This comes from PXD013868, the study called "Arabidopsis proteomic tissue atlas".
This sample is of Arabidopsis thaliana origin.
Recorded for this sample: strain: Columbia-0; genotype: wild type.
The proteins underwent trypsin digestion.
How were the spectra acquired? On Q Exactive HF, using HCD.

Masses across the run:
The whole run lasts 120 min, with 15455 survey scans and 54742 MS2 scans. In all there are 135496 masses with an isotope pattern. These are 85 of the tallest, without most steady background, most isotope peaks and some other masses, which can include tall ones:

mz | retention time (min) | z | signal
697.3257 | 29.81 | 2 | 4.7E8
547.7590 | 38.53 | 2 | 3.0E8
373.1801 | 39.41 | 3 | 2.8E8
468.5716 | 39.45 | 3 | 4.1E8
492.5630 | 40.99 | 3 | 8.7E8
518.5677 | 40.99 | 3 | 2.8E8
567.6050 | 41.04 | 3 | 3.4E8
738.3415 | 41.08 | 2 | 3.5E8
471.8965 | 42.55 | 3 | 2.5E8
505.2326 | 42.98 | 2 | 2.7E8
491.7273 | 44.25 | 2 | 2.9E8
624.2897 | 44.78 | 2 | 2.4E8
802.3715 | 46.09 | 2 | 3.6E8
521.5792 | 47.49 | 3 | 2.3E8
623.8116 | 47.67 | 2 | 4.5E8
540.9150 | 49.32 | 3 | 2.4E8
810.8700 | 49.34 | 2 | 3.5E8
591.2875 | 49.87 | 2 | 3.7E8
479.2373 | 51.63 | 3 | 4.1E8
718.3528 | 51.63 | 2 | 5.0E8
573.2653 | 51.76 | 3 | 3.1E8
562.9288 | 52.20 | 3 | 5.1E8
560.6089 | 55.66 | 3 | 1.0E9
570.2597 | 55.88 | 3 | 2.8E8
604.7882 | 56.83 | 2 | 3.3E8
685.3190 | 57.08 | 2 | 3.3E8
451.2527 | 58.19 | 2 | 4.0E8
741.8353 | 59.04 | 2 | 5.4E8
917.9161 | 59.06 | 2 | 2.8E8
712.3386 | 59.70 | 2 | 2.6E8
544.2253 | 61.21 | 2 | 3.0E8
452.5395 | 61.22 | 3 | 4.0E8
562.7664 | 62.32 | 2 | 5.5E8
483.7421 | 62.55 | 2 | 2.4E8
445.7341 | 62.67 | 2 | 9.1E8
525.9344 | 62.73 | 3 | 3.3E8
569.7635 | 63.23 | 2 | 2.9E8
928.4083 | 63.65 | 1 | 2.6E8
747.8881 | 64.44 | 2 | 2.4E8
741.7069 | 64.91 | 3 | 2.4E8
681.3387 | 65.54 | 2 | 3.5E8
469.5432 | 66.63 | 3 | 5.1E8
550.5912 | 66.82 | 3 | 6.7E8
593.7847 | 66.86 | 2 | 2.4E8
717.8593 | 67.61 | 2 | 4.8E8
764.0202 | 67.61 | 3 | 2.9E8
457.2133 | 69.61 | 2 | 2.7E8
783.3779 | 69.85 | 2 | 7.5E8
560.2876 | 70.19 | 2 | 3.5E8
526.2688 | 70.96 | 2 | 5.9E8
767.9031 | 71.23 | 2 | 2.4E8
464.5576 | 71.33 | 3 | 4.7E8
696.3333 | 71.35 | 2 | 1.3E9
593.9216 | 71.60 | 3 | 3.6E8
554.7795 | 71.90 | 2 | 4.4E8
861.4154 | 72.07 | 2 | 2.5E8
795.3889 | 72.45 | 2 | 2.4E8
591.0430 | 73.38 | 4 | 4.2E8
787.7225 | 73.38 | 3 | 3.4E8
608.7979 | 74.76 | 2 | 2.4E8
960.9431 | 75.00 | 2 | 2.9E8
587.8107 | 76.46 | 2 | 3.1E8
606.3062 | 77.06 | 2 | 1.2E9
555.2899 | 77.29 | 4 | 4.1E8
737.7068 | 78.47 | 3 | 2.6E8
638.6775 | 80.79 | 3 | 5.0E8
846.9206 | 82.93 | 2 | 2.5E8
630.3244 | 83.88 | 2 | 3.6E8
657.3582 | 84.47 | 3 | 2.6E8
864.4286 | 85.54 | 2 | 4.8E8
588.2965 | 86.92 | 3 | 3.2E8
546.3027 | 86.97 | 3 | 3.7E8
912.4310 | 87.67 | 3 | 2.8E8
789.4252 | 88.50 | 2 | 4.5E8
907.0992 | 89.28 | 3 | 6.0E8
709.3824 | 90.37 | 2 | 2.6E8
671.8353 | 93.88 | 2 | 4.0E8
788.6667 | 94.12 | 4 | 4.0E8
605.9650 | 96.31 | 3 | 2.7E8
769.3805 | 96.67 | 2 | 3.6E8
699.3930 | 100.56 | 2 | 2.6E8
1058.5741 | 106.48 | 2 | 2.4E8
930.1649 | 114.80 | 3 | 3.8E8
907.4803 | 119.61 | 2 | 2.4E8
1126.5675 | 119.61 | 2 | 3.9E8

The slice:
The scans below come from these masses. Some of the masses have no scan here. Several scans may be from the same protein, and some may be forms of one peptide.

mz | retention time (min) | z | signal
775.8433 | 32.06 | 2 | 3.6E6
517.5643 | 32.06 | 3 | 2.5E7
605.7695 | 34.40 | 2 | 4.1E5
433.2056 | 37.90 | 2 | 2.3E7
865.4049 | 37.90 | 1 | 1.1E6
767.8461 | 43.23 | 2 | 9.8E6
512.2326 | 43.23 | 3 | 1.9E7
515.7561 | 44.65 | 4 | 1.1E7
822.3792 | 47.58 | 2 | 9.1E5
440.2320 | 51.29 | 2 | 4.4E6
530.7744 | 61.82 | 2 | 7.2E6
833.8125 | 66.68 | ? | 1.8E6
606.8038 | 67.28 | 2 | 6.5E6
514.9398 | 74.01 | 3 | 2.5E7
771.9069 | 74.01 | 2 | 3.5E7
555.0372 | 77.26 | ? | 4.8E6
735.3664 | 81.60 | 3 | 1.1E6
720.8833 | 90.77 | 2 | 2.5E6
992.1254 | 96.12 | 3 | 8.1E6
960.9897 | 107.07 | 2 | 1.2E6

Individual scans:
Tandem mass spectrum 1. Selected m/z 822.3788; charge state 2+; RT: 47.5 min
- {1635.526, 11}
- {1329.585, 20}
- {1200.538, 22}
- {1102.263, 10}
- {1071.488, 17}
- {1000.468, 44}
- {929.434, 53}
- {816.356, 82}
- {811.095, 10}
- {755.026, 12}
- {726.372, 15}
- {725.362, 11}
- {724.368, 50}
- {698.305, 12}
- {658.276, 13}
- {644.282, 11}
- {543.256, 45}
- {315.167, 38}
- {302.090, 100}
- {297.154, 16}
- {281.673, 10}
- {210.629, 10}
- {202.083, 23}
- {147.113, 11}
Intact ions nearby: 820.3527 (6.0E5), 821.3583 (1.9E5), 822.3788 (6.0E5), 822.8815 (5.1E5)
Interpretation: NSIEEAALGTN(+0.98)SHGDK
Match confidence: 0.98
Close rivals: none found
Source protein: Transcription factor GTE4 (GTE4, Q9LNC4)
Identified fragments: 147.11 [y1] | 543.26 [y5] | 658.28 [y6] | 816.36 [y8] | 929.43 [y9] | 1000.47 [y10] | 1071.49 [y11] | 1200.54 [y12] | 1329.59 [y13] | 202.08 [b2] | 315.17 [b3] | 644.28 [b6] | 297.15 [b3-H2O] | 698.31 [b7-NH3]

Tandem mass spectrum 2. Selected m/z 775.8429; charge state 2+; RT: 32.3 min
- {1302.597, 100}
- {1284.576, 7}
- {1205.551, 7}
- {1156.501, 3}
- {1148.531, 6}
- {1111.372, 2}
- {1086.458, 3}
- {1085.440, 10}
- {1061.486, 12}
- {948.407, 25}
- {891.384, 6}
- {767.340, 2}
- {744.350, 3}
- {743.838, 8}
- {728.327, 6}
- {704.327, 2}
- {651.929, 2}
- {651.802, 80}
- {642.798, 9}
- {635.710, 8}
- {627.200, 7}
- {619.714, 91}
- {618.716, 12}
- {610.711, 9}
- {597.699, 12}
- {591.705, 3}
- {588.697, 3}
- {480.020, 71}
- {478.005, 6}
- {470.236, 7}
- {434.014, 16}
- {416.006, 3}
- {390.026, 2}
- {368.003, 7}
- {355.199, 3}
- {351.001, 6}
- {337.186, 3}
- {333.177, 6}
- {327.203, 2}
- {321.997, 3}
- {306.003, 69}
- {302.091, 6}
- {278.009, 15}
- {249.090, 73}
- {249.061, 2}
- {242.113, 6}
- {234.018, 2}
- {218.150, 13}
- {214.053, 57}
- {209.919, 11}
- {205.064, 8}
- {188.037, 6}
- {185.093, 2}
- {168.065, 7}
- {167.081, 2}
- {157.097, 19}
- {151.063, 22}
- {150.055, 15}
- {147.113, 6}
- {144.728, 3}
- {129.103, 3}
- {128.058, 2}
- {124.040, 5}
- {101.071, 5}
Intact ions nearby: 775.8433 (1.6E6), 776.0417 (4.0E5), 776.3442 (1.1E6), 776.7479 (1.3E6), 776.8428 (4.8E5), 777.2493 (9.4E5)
Interpretation: TM(+15.99)PGSLGYEEHDAK
Match confidence: 0.99
Close rivals: none found
Source protein: Alpha-galactosidase 1 (AGAL1, Q9FT97)
Identified fragments: 147.11 [y1] | 218.15 [y2] | 333.18 [y3] | 470.24 [y4] | 728.33 [y6] | 891.38 [y7] | 948.41 [y8] | 1061.49 [y9] | 1148.53 [y10] | 1205.55 [y11] | 1302.60 [y12] | 651.80 [y12++] | 249.09 [b2] | 129.10 [y1-H2O] | 1284.58 [y12-H2O] | 642.80 [y12-H2O++] | 185.09 [b2-CH4SO] | 242.11 [int. PGS] | 355.20 [int. PGSL]

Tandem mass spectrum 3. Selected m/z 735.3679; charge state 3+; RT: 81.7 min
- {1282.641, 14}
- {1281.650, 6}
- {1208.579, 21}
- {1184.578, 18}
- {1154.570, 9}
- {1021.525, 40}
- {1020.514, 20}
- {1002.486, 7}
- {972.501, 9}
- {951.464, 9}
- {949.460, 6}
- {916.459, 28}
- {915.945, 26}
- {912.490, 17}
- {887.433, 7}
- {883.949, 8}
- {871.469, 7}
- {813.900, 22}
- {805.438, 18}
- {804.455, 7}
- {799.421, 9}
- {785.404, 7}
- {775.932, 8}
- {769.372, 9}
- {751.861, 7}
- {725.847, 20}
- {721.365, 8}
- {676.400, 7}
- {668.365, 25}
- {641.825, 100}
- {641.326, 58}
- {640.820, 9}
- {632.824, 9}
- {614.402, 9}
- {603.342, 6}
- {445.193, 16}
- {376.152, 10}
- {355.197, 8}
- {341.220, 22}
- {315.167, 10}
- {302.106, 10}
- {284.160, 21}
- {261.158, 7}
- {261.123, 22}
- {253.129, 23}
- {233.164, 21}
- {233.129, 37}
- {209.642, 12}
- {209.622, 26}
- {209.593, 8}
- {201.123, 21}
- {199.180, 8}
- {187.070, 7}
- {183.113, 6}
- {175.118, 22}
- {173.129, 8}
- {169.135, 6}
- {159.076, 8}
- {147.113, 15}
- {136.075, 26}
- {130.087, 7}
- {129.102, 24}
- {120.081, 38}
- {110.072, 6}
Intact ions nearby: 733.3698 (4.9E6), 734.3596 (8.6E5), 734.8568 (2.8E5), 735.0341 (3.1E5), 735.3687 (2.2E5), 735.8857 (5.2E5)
Interpretation: LSTAGFGEAM(+15.99)LHTVGYIYTR isolated at M+1
Match confidence: 0.90
Close rivals: none found
Source protein: hypothetical protein (At4g39150, A0A384LIF6)
Identified fragments: 175.12 [y1] | 871.47 [y7] | 813.90 [y14++] | 887.43 [y15++] | 915.95 [y16++] | 951.46 [y17++] | 201.12 [b2] | 883.95 [y16-CH4SO++] | 183.11 [b2-H2O] | 284.16 [b3-H2O] | 355.20 [b4-H2O] | 173.13 [a2] | 110.07 [immonium H] | 120.08 [immonium F] | 136.08 [immonium Y]

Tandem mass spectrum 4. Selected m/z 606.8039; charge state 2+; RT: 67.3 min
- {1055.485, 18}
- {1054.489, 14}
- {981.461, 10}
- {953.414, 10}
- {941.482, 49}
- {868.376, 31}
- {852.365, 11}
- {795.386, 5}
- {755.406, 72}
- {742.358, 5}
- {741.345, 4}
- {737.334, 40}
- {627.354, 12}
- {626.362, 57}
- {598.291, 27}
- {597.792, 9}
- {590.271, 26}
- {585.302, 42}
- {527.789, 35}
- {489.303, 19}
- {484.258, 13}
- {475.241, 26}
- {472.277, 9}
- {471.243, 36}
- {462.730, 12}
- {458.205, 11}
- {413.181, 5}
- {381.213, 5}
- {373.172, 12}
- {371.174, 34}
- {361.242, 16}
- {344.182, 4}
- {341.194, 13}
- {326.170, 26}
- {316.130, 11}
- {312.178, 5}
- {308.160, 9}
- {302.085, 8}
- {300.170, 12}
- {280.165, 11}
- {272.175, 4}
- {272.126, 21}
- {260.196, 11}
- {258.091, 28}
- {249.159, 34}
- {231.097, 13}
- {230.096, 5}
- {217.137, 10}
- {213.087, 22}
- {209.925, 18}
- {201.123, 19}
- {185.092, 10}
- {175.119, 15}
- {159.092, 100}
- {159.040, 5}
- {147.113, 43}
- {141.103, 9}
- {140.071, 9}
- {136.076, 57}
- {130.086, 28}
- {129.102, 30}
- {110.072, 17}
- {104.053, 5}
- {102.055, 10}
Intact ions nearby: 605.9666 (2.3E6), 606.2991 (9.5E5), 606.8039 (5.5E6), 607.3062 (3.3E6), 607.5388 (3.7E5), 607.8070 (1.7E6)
Interpretation: (+43.01)-DLWEHQTLK
Match confidence: 0.85
Close rivals: none found
Source protein: Alpha-galactosidase 1 (AGAL1, Q9FT97)
Identified fragments: 147.11 [y1] | 260.20 [y2] | 361.24 [y3] | 489.30 [y4] | 626.36 [y5] | 755.41 [y6] | 941.48 [y7] | 471.24 [y7++] | 527.79 [y8++] | 159.04 [b1] | 272.13 [b2] | 458.21 [b3] | 852.37 [b6] | 953.41 [b7] | 129.10 [y1-H2O] | 130.09 [y1-NH3] | 472.28 [y4-NH3] | 462.73 [y7-NH3++] | 597.79 [p-H2O++] | 598.29 [p-NH3++] | 272.18 [int. LW-CO] | 300.17 [int. LW] | 316.13 [int. WE] | 102.06 [immonium E] | 110.07 [immonium H] | 159.09 [immonium W]

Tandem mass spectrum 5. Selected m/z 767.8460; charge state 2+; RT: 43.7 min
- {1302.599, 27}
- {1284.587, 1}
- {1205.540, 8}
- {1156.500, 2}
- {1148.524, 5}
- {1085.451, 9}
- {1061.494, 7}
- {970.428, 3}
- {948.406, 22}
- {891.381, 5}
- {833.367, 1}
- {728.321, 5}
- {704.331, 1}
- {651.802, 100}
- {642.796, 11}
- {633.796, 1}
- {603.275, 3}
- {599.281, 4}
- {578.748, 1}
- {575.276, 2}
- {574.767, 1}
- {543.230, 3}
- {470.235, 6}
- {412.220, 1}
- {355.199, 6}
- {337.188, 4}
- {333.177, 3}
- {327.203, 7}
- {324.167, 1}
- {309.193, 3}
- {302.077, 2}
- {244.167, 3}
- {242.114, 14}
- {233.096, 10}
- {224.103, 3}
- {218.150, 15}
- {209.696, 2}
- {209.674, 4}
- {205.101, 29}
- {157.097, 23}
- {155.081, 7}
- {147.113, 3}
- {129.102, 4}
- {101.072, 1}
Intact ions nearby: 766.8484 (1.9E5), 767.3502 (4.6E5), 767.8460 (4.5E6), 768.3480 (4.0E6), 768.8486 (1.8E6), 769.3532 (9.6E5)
Relative to scan 2, this peptide measures about 15.99 Da lighter. Shared peaks include scan 2's y6, y7, y8, y9, y10, y11, y12 and y12++. Shifted by that mass: scan 2's b2 to 233.10.
Interpretation: TMPGSLGYEEHDAK
Match confidence: 0.99
Close rivals: none found
Source protein: Alpha-galactosidase 1 (AGAL1, Q9FT97)
Identified fragments: 147.11 [y1] | 218.15 [y2] | 333.18 [y3] | 470.24 [y4] | 599.28 [y5] | 728.32 [y6] | 891.38 [y7] | 948.41 [y8] | 1061.49 [y9] | 1148.52 [y10] | 574.77 [y10++] | 1205.54 [y11] | 603.28 [y11++] | 1302.60 [y12] | 651.80 [y12++] | 233.10 [b2] | 129.10 [y1-H2O] | 1284.59 [y12-H2O] | 642.80 [y12-H2O++] | 205.10 [a2] | 155.08 [int. PG] | 224.10 [int. PGS-H2O] | 242.11 [int. PGS] | 355.20 [int. PGSL] | 412.22 [int. PGSLG]

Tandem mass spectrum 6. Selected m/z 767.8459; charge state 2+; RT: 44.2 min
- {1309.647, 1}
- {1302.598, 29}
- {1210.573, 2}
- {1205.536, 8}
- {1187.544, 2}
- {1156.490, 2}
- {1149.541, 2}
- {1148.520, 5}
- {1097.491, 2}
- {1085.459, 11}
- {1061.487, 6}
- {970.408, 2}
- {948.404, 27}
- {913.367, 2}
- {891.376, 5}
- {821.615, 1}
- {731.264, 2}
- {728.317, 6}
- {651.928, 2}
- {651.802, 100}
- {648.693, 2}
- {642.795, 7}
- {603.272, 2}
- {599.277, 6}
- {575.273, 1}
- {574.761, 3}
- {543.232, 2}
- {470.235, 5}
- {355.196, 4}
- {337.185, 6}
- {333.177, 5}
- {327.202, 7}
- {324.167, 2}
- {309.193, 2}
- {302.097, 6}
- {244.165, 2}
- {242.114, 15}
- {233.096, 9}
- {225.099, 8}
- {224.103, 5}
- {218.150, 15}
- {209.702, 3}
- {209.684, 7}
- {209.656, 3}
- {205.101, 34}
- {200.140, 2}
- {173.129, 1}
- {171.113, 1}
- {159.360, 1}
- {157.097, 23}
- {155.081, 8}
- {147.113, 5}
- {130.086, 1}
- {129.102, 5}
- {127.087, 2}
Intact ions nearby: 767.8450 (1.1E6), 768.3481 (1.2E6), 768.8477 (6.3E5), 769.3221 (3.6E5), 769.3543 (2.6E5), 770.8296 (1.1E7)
The same precursor as scan 5. Recurring here: scan 5's y8, y9, y10, y10++, y11, y11++, y12 and y12++.
Interpretation: TMPGSLGYEEHDAK
Match confidence: 0.99
Close rivals: none found
Source protein: Alpha-galactosidase 1 (AGAL1, Q9FT97)
Identified fragments: 147.11 [y1] | 218.15 [y2] | 333.18 [y3] | 470.24 [y4] | 599.28 [y5] | 728.32 [y6] | 891.38 [y7] | 948.40 [y8] | 1061.49 [y9] | 1148.52 [y10] | 574.76 [y10++] | 1205.54 [y11] | 603.27 [y11++] | 1302.60 [y12] | 651.80 [y12++] | 233.10 [b2] | 129.10 [y1-H2O] | 130.09 [y1-NH3] | 200.14 [y2-H2O] | 1187.54 [y11-H2O] | 642.80 [y12-H2O++] | 205.10 [a2] | 127.09 [int. PG-CO] | 155.08 [int. PG] | 171.11 [int. LG] | 224.10 [int. PGS-H2O] | 242.11 [int. PGS] | 355.20 [int. PGSL]

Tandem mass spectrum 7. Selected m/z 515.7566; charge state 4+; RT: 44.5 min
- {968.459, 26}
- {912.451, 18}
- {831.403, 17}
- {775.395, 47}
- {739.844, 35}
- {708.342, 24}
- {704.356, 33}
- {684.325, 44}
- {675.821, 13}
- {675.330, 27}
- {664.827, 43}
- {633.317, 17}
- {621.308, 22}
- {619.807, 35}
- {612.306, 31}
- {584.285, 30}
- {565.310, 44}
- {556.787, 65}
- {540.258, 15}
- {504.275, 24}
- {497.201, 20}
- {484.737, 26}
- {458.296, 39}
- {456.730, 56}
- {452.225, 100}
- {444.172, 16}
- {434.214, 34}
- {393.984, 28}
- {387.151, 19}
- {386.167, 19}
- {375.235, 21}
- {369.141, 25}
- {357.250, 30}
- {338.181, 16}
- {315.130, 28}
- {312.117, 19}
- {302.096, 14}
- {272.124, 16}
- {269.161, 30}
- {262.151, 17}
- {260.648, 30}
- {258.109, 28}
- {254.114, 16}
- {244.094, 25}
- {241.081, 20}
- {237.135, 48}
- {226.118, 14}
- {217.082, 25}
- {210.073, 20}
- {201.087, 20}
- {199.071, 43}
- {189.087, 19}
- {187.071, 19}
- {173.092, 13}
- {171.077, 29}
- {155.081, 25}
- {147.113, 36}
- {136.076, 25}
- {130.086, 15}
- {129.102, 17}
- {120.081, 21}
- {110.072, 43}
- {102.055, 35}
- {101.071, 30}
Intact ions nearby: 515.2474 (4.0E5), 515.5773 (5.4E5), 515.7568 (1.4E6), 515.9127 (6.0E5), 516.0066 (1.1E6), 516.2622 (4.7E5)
Interpretation: VHSQIQEAAQHEEDTPLK
Match confidence: 0.99
Close rivals: none found
Source protein: Calcium-transporting ATPase 1, endoplasmic reticulum-type (ECA1, P92939) (or a close relative)
Identified fragments: 147.11 [y1] | 357.25 [y3] | 458.30 [y4] | 831.40 [y7] | 484.74 [y8++] | 584.29 [y10++] | 619.81 [y11++] | 684.33 [y12++] | 237.14 [b2] | 452.23 [b4] | 565.31 [b5] | 129.10 [y1-H2O] | 130.09 [y1-NH3] | 540.26 [y9-NH3++] | 739.84 [y13-NH3++] | 434.21 [b4-H2O] | 338.18 [b6-H2O++] | 254.11 [int. EAA-H2O] | 272.12 [int. EAA] | 101.07 [immonium Q] | 102.06 [immonium E] | 110.07 [immonium H]
Probable second peptide in the scan: ESSESLHAAEEISR (3+), giving 217.08 [b2] | 262.15 [y2] | 375.24 [y3] | 504.28 [y4] | 633.32 [y5] | 704.36 [y6] | 775.40 [y7] | 912.45 [y8]

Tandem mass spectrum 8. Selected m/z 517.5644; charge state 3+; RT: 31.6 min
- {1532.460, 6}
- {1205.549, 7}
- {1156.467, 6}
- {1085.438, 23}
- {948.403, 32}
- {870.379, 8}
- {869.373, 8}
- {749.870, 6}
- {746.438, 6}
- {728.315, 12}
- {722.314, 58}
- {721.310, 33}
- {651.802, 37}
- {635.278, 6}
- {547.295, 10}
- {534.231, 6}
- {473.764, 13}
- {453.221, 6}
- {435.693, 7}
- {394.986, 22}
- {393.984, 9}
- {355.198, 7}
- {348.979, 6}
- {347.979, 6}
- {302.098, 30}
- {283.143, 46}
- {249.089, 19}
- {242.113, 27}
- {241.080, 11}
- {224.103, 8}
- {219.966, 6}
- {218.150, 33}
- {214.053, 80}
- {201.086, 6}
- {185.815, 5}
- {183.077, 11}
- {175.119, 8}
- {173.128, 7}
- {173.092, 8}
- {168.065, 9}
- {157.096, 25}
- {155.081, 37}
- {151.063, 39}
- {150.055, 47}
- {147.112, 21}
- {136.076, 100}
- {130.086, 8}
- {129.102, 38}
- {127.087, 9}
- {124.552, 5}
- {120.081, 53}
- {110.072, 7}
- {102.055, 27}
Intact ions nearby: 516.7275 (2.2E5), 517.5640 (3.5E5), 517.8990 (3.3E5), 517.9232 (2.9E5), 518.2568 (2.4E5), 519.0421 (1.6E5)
Same neutral mass as scan 2, in a different charge state. Shared peaks include scan 2's b2, y1, y2, y6, y8, y11 and y12++.
Interpretation: TM(+15.99)PGSLGYEEHDAK
Match confidence: 0.90
Close rivals: none found
Source protein: Alpha-galactosidase 1 (AGAL1, Q9FT97)
Identified fragments: 147.11 [y1] | 218.15 [y2] | 728.32 [y6] | 948.40 [y8] | 1205.55 [y11] | 651.80 [y12++] | 249.09 [b2] | 129.10 [y1-H2O] | 130.09 [y1-NH3] | 224.10 [int. PGS-H2O] | 242.11 [int. PGS] | 355.20 [int. PGSL] | 102.06 [immonium E] | 110.07 [immonium H] | 136.08 [immonium Y]

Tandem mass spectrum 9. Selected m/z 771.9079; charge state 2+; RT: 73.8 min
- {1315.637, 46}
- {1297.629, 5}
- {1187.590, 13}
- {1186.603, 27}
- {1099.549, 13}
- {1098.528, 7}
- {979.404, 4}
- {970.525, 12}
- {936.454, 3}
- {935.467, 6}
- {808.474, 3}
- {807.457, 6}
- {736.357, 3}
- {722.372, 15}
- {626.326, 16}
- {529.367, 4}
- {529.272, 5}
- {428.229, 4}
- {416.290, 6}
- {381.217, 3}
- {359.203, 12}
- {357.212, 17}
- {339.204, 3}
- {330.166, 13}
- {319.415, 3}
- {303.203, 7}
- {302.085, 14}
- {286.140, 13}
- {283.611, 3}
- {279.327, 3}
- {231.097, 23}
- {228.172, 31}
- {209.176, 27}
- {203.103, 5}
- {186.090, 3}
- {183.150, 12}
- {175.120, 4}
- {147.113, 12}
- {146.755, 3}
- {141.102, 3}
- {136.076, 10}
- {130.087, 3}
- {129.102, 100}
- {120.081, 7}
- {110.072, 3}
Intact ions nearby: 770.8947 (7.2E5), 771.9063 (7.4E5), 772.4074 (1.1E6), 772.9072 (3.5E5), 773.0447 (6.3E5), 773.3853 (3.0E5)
Interpretation: VKESEYYDILGVK
Match confidence: 0.99
Close rivals: none found
Source protein: hypothetical protein (At4g39150, A0A384LIF6)
Identified fragments: 147.11 [y1] | 303.20 [y3] | 416.29 [y4] | 529.37 [y5] | 807.46 [y7] | 970.53 [y8] | 1099.55 [y9] | 1186.60 [y10] | 1315.64 [y11] | 722.37 [y12++] | 228.17 [b2] | 357.21 [b3] | 736.36 [b6] | 1297.63 [b11] | 129.10 [y1-H2O] | 130.09 [y1-NH3] | 339.20 [b3-H2O] | 136.08 [immonium Y]

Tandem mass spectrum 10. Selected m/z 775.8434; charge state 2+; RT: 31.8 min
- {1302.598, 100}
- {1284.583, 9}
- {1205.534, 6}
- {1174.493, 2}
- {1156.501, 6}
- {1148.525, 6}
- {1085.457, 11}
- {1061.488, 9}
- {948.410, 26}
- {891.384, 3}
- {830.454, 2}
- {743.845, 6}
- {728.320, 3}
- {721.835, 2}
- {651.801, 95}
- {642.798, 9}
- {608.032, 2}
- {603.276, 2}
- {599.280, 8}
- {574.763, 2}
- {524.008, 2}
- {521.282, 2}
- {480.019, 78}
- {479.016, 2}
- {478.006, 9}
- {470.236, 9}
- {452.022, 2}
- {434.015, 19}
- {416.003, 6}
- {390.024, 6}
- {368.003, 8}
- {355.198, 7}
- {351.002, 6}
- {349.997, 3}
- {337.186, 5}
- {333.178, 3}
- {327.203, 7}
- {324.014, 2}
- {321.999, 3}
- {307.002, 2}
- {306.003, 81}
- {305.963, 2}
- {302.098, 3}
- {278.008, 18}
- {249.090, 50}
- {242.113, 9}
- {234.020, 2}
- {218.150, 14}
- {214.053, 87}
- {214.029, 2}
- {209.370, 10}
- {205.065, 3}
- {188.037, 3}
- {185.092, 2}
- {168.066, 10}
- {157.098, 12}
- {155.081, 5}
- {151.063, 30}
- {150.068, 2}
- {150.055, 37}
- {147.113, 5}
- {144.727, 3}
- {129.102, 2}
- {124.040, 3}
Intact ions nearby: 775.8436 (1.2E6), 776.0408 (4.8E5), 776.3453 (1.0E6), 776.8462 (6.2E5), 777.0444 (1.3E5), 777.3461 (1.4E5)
The same neutral mass as scan 8, at another charge and at about the same time. Shared peaks include that scan's b2, y1, y2, y6, y8, y11 and y12++.
Interpretation: TM(+15.99)PGSLGYEEHDAK
Match confidence: 0.99
Close rivals: none found
Source protein: Alpha-galactosidase 1 (AGAL1, Q9FT97)
Identified fragments: 147.11 [y1] | 218.15 [y2] | 333.18 [y3] | 470.24 [y4] | 599.28 [y5] | 728.32 [y6] | 891.38 [y7] | 948.41 [y8] | 1061.49 [y9] | 1148.53 [y10] | 574.76 [y10++] | 1205.53 [y11] | 1302.60 [y12] | 651.80 [y12++] | 249.09 [b2] | 603.28 [b6] | 129.10 [y1-H2O] | 1284.58 [y12-H2O] | 642.80 [y12-H2O++] | 185.09 [b2-CH4SO] | 743.85 [p-CH4SO++] | 155.08 [int. PG] | 242.11 [int. PGS] | 355.20 [int. PGSL]

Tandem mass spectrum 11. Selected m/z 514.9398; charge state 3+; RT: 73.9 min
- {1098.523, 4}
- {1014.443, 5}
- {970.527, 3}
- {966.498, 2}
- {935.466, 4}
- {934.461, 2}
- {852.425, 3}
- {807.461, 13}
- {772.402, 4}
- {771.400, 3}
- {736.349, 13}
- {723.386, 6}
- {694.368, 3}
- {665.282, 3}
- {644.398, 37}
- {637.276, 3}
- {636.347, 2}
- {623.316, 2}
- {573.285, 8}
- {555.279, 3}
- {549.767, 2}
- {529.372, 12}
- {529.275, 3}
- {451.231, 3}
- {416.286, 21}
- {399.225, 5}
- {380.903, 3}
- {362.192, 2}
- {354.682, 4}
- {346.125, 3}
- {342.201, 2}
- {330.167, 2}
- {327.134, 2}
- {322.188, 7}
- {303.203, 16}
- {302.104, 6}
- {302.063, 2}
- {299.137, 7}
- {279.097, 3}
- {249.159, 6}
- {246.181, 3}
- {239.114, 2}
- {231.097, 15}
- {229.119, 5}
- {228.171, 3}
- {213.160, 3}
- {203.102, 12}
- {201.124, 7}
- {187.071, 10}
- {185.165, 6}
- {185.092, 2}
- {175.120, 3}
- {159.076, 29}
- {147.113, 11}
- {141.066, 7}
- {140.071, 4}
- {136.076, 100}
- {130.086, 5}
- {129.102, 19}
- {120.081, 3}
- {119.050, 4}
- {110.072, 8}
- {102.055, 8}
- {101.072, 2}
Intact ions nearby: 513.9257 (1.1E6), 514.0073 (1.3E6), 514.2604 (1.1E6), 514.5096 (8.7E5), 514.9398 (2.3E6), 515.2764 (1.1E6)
The same neutral mass as scan 9, in a different charge state and at about the same time. Shared peaks include that scan's b2, b6, y1, y3, y4, y5, y7 and y8.
Interpretation: VKESEYYDILGVK
Match confidence: 0.99
Close rivals: none found
Source protein: hypothetical protein (At4g39150, A0A384LIF6)
Identified fragments: 147.11 [y1] | 246.18 [y2] | 303.20 [y3] | 416.29 [y4] | 529.37 [y5] | 644.40 [y6] | 807.46 [y7] | 970.53 [y8] | 228.17 [b2] | 573.29 [b5] | 736.35 [b6] | 1014.44 [b8] | 129.10 [y1-H2O] | 130.09 [y1-NH3] | 555.28 [b5-H2O] | 201.12 [int. DI-CO] | 229.12 [int. DI] | 279.10 [int. YD] | 299.14 [int. YY-CO] | 327.13 [int. YY] | 342.20 [int. DIL] | 346.13 [int. ESE] | 399.23 [int. DILG] | 102.06 [immonium E] | 136.08 [immonium Y]

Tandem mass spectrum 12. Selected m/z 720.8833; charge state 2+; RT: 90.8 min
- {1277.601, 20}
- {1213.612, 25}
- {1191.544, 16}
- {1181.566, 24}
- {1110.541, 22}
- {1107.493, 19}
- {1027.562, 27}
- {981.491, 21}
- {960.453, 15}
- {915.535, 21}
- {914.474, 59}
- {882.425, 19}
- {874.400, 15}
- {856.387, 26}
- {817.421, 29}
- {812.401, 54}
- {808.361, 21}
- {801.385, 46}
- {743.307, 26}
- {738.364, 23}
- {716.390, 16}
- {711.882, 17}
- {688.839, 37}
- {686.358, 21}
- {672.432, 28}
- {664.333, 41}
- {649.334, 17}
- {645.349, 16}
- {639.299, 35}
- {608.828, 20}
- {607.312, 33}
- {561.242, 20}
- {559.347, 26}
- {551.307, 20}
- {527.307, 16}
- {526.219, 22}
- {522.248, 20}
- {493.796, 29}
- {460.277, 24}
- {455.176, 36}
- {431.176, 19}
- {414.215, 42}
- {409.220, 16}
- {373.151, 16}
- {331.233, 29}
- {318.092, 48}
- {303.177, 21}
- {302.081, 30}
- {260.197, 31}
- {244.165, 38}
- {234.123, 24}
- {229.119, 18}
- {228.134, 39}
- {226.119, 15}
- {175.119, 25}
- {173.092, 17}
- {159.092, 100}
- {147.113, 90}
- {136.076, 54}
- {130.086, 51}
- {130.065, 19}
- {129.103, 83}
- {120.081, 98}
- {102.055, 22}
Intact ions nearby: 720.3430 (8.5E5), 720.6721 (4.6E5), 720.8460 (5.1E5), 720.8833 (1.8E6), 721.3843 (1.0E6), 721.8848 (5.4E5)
Interpretation: LNWLLHFGESPK
Match confidence: 0.99
Close rivals: none found
Source protein: 2-hydroxyacyl-CoA lyase (HACL, Q9LF46)
Identified fragments: 147.11 [y1] | 244.17 [y2] | 664.33 [y6] | 801.39 [y7] | 914.47 [y8] | 1027.56 [y9] | 607.31 [y10++] | 228.13 [b2] | 414.22 [b3] | 527.31 [b4] | 129.10 [y1-H2O] | 130.09 [y1-NH3] | 711.88 [p-H2O++] | 102.06 [immonium E] | 120.08 [immonium F] | 159.09 [immonium W]

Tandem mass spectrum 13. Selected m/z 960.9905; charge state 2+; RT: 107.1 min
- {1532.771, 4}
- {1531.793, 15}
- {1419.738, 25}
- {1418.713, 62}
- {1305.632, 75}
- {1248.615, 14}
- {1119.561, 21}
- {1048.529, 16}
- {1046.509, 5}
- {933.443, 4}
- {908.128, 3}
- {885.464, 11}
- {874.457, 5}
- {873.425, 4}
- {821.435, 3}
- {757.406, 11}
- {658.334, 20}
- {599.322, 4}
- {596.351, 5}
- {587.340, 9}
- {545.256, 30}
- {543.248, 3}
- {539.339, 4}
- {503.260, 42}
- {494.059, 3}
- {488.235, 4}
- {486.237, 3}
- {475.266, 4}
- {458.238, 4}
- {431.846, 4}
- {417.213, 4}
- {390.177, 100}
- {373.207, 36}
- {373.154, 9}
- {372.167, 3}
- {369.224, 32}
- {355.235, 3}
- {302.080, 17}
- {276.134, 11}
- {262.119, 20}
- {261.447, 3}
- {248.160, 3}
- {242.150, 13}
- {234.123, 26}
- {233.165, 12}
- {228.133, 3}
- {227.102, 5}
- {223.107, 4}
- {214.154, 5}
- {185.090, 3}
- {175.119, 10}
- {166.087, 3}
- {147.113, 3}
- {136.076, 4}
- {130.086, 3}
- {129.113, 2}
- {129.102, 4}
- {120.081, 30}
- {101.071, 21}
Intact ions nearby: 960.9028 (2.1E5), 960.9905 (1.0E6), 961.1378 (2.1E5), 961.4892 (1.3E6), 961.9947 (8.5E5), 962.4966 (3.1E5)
Interpretation: NFQILGEAYQVLGDPEK
Match confidence: 0.99
Close rivals: none found
Source protein: hypothetical protein (At4g39150, A0A384LIF6)
Identified fragments: 147.11 [y1] | 373.21 [y3] | 488.24 [y4] | 545.26 [y5] | 658.33 [y6] | 757.41 [y7] | 885.46 [y8] | 1048.53 [y9] | 1119.56 [y10] | 1248.62 [y11] | 1305.63 [y12] | 1418.71 [y13] | 1531.79 [y14] | 262.12 [b2] | 390.18 [b3] | 503.26 [b4] | 129.10 [y1-H2O] | 130.09 [y1-NH3] | 821.44 [y15-H2O++] | 372.17 [b3-H2O] | 373.15 [b3-NH3] | 486.24 [b4-NH3] | 599.32 [b5-NH3] | 234.12 [a2] | 475.27 [a4] | 214.15 [int. QI-CO] | 227.10 [int. PE] | 228.13 [int. QV] | 242.15 [int. QI] | 276.13 [int. FQ] | 355.24 [int. QIL] | 101.07 [immonium Q] | 120.08 [immonium F] | 136.08 [immonium Y]

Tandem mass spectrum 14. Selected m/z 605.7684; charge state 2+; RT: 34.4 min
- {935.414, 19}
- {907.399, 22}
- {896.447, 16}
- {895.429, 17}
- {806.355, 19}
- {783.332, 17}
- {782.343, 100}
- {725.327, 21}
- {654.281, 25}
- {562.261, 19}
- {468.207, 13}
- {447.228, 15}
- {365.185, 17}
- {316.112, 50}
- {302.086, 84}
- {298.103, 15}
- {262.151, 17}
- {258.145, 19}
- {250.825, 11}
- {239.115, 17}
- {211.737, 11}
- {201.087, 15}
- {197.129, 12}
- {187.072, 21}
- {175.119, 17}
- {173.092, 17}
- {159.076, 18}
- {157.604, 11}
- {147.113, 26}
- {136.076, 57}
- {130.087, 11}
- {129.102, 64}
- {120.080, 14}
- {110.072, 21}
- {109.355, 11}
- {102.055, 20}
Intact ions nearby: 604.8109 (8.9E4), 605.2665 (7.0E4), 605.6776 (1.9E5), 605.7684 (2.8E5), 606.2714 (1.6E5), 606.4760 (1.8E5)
Interpretation: EGEIGAYNDSR
Match confidence: 0.99
Close rivals: none found
Source protein: Transcription factor GTE4 (GTE4, Q9LNC4)
Identified fragments: 175.12 [y1] | 262.15 [y2] | 654.28 [y5] | 725.33 [y6] | 782.34 [y7] | 895.43 [y8] | 187.07 [b2] | 316.11 [b3] | 298.10 [b3-H2O] | 468.21 [b5-H2O] | 102.06 [a1] | 159.08 [a2] | 136.08 [immonium Y]

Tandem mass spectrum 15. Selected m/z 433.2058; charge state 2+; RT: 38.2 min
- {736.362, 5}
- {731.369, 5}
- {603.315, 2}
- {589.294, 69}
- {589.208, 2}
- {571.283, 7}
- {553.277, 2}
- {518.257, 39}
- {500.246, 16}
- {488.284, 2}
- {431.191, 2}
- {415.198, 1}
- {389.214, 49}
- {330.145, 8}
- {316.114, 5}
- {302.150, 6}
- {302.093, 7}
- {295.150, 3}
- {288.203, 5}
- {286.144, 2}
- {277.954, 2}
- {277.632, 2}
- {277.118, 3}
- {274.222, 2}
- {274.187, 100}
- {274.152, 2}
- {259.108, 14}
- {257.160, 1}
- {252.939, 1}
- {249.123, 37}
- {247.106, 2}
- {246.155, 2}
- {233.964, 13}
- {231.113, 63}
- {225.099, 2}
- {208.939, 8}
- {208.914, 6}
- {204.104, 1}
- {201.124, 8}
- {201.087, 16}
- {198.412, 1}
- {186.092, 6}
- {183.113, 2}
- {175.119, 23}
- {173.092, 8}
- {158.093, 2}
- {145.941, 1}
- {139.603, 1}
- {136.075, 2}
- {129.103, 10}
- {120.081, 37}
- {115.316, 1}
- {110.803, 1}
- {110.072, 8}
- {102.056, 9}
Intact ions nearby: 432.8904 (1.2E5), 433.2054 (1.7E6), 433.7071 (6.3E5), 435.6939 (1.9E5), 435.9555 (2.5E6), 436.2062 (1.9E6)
Interpretation: EFAEDVR
Match confidence: 0.99
Close rivals: none found
Source protein: Transcription factor GTE4 (GTE4, Q9LNC4) (or a close relative)
Identified fragments: 175.12 [y1] | 274.19 [y2] | 389.21 [y3] | 518.26 [y4] | 589.29 [y5] | 295.15 [y5++] | 736.36 [y6] | 277.12 [b2] | 158.09 [y1-NH3] | 257.16 [y2-NH3] | 500.25 [y4-H2O] | 571.28 [y5-H2O] | 286.14 [y5-H2O++] | 259.11 [b2-H2O] | 330.15 [b3-H2O] | 102.06 [a1] | 249.12 [a2] | 173.09 [int. AE-CO] | 201.09 [int. AE] | 316.11 [int. AED] | 120.08 [immonium F]

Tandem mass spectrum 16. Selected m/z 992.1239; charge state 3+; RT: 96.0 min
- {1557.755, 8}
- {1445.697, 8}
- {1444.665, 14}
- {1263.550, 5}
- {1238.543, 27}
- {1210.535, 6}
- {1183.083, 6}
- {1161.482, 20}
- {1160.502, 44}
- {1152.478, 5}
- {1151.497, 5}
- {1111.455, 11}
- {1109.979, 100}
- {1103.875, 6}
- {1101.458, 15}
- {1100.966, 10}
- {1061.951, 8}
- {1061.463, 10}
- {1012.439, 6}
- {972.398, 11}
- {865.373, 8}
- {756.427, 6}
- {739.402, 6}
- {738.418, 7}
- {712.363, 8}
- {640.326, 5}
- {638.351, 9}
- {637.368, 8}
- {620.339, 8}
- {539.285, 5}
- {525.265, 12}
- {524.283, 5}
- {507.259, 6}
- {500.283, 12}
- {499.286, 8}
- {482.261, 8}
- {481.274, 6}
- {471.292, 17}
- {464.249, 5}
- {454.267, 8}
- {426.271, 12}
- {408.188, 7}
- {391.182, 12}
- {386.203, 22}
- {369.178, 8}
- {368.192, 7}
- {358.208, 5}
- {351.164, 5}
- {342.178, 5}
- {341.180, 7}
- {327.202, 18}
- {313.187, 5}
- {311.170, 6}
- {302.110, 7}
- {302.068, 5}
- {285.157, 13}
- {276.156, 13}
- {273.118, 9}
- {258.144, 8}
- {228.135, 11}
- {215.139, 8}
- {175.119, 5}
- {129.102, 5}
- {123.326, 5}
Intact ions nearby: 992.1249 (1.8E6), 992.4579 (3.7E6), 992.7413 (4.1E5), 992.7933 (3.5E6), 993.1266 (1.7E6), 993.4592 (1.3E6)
Interpretation: LTNGLGVTPPMGWNSWNHFSC(+57.02)NIDEK
Match confidence: 0.90
Close rivals: none found
Source protein: Alpha-galactosidase 1 (AGAL1, Q9FT97)
Identified fragments: 276.16 [y2] | 391.18 [y3] | 865.37 [y7] | 1012.44 [y8] | 1263.55 [y10] | 1061.46 [y17++] | 1109.98 [y18++] | 1160.50 [y19++] | 1238.54 [y21++] | 215.14 [b2] | 386.20 [b4] | 499.29 [b5] | 756.43 [b8] | 129.10 [y1-H2O] | 258.14 [y2-H2O] | 1100.97 [y18-H2O++] | 1101.46 [y18-NH3++] | 1151.50 [y19-H2O++] | 311.17 [b3-H2O] | 368.19 [b4-H2O] | 369.18 [b4-NH3] | 481.27 [b5-H2O] | 482.26 [b5-NH3] | 539.29 [b6-NH3] | 637.37 [b7-H2O] | 638.35 [b7-NH3] | 738.42 [b8-H2O] | 739.40 [b8-NH3] | 358.21 [a4] | 471.29 [a5] | 228.14 [int. NI] | 273.12 [int. TNG] | 285.16 [int. NGL] | 327.20 [int. GLGV] | 342.18 [int. NGLG]

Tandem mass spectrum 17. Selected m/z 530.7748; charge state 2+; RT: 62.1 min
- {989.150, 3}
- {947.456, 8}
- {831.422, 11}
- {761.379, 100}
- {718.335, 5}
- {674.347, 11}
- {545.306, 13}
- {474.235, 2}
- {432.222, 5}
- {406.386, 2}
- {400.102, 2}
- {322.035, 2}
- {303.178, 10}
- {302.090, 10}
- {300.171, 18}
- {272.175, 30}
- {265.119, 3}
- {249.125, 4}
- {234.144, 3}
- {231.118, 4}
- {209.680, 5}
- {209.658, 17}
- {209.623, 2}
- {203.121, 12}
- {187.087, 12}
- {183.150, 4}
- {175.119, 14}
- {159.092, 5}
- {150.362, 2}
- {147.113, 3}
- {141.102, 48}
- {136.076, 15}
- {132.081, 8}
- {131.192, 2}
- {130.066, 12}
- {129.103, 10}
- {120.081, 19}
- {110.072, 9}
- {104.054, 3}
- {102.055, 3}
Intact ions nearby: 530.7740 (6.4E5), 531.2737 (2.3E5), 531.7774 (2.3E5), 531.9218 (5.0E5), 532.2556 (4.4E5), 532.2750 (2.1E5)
Interpretation: LWSELEQR
Match confidence: 0.99
Close rivals: none found
Source protein: Calcium-transporting ATPase 1, endoplasmic reticulum-type (ECA1, P92939) (or a close relative)
Identified fragments: 175.12 [y1] | 303.18 [y2] | 432.22 [y3] | 545.31 [y4] | 674.35 [y5] | 761.38 [y6] | 947.46 [y7] | 474.24 [y7++] | 300.17 [b2] | 272.18 [a2] | 102.06 [immonium E] | 159.09 [immonium W]

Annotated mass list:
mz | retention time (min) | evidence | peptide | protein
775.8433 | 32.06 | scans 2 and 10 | TM(+15.99)PGSLGYEEHDAK | AGAL1
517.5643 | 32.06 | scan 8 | TM(+15.99)PGSLGYEEHDAK | AGAL1
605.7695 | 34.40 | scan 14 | EGEIGAYNDSR | GTE4
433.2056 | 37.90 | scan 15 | EFAEDVR | GTE4 (or a close relative)
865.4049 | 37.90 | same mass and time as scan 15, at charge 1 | EFAEDVR | GTE4 (or a close relative)
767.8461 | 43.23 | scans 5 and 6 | TMPGSLGYEEHDAK | AGAL1
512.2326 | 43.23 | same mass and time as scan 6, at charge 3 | TMPGSLGYEEHDAK | AGAL1
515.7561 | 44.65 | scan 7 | VHSQIQEAAQHEEDTPLK | ECA1 (or a close relative)
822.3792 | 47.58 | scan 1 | NSIEEAALGTN(+0.98)SHGDK | GTE4
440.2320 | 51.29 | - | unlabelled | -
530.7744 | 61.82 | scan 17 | LWSELEQR | ECA1 (or a close relative)
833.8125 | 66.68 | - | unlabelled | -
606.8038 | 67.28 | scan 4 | (+43.01)-DLWEHQTLK | AGAL1
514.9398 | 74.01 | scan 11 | VKESEYYDILGVK | hypothetical protein (A0A384LIF6)
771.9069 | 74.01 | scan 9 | VKESEYYDILGVK | hypothetical protein (A0A384LIF6)
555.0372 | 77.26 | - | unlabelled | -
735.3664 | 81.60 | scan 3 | LSTAGFGEAM(+15.99)LHTVGYIYTR isolated at M+1 | hypothetical protein (A0A384LIF6)
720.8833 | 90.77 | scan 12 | LNWLLHFGESPK | HACL
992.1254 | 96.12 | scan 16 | LTNGLGVTPPMGWNSWNHFSC(+57.02)NIDEK | AGAL1
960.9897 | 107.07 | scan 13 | NFQILGEAYQVLGDPEK | hypothetical protein (A0A384LIF6)

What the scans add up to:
- Scans 1, 14 and 15: 3 peptides of Transcription factor GTE4 (GTE4, Q9LNC4). These scans cover residues 79-94, 305-315 and 482-488 of its 766 residues. 1 of the peptides could also come from a close relative.
- Scans 2, 4, 5, 6, 8, 10 and 16: 3 peptides of Alpha-galactosidase 1 (AGAL1, Q9FT97). These scans cover residues 46-71, 149-162 and 377-385 of its 410 residues.
- Scans 3, 9, 11 and 13: 3 peptides of hypothetical protein (At4g39150, A0A384LIF6). These scans cover residues 2-14, 47-63 and 172-191 of its 345 residues.
- Scans 7 and 17: 2 peptides of Calcium-transporting ATPase 1, endoplasmic reticulum-type (ECA1, P92939). These scans cover residues 258-275 and 498-505 of its 1061 residues. Each could also come from a close relative.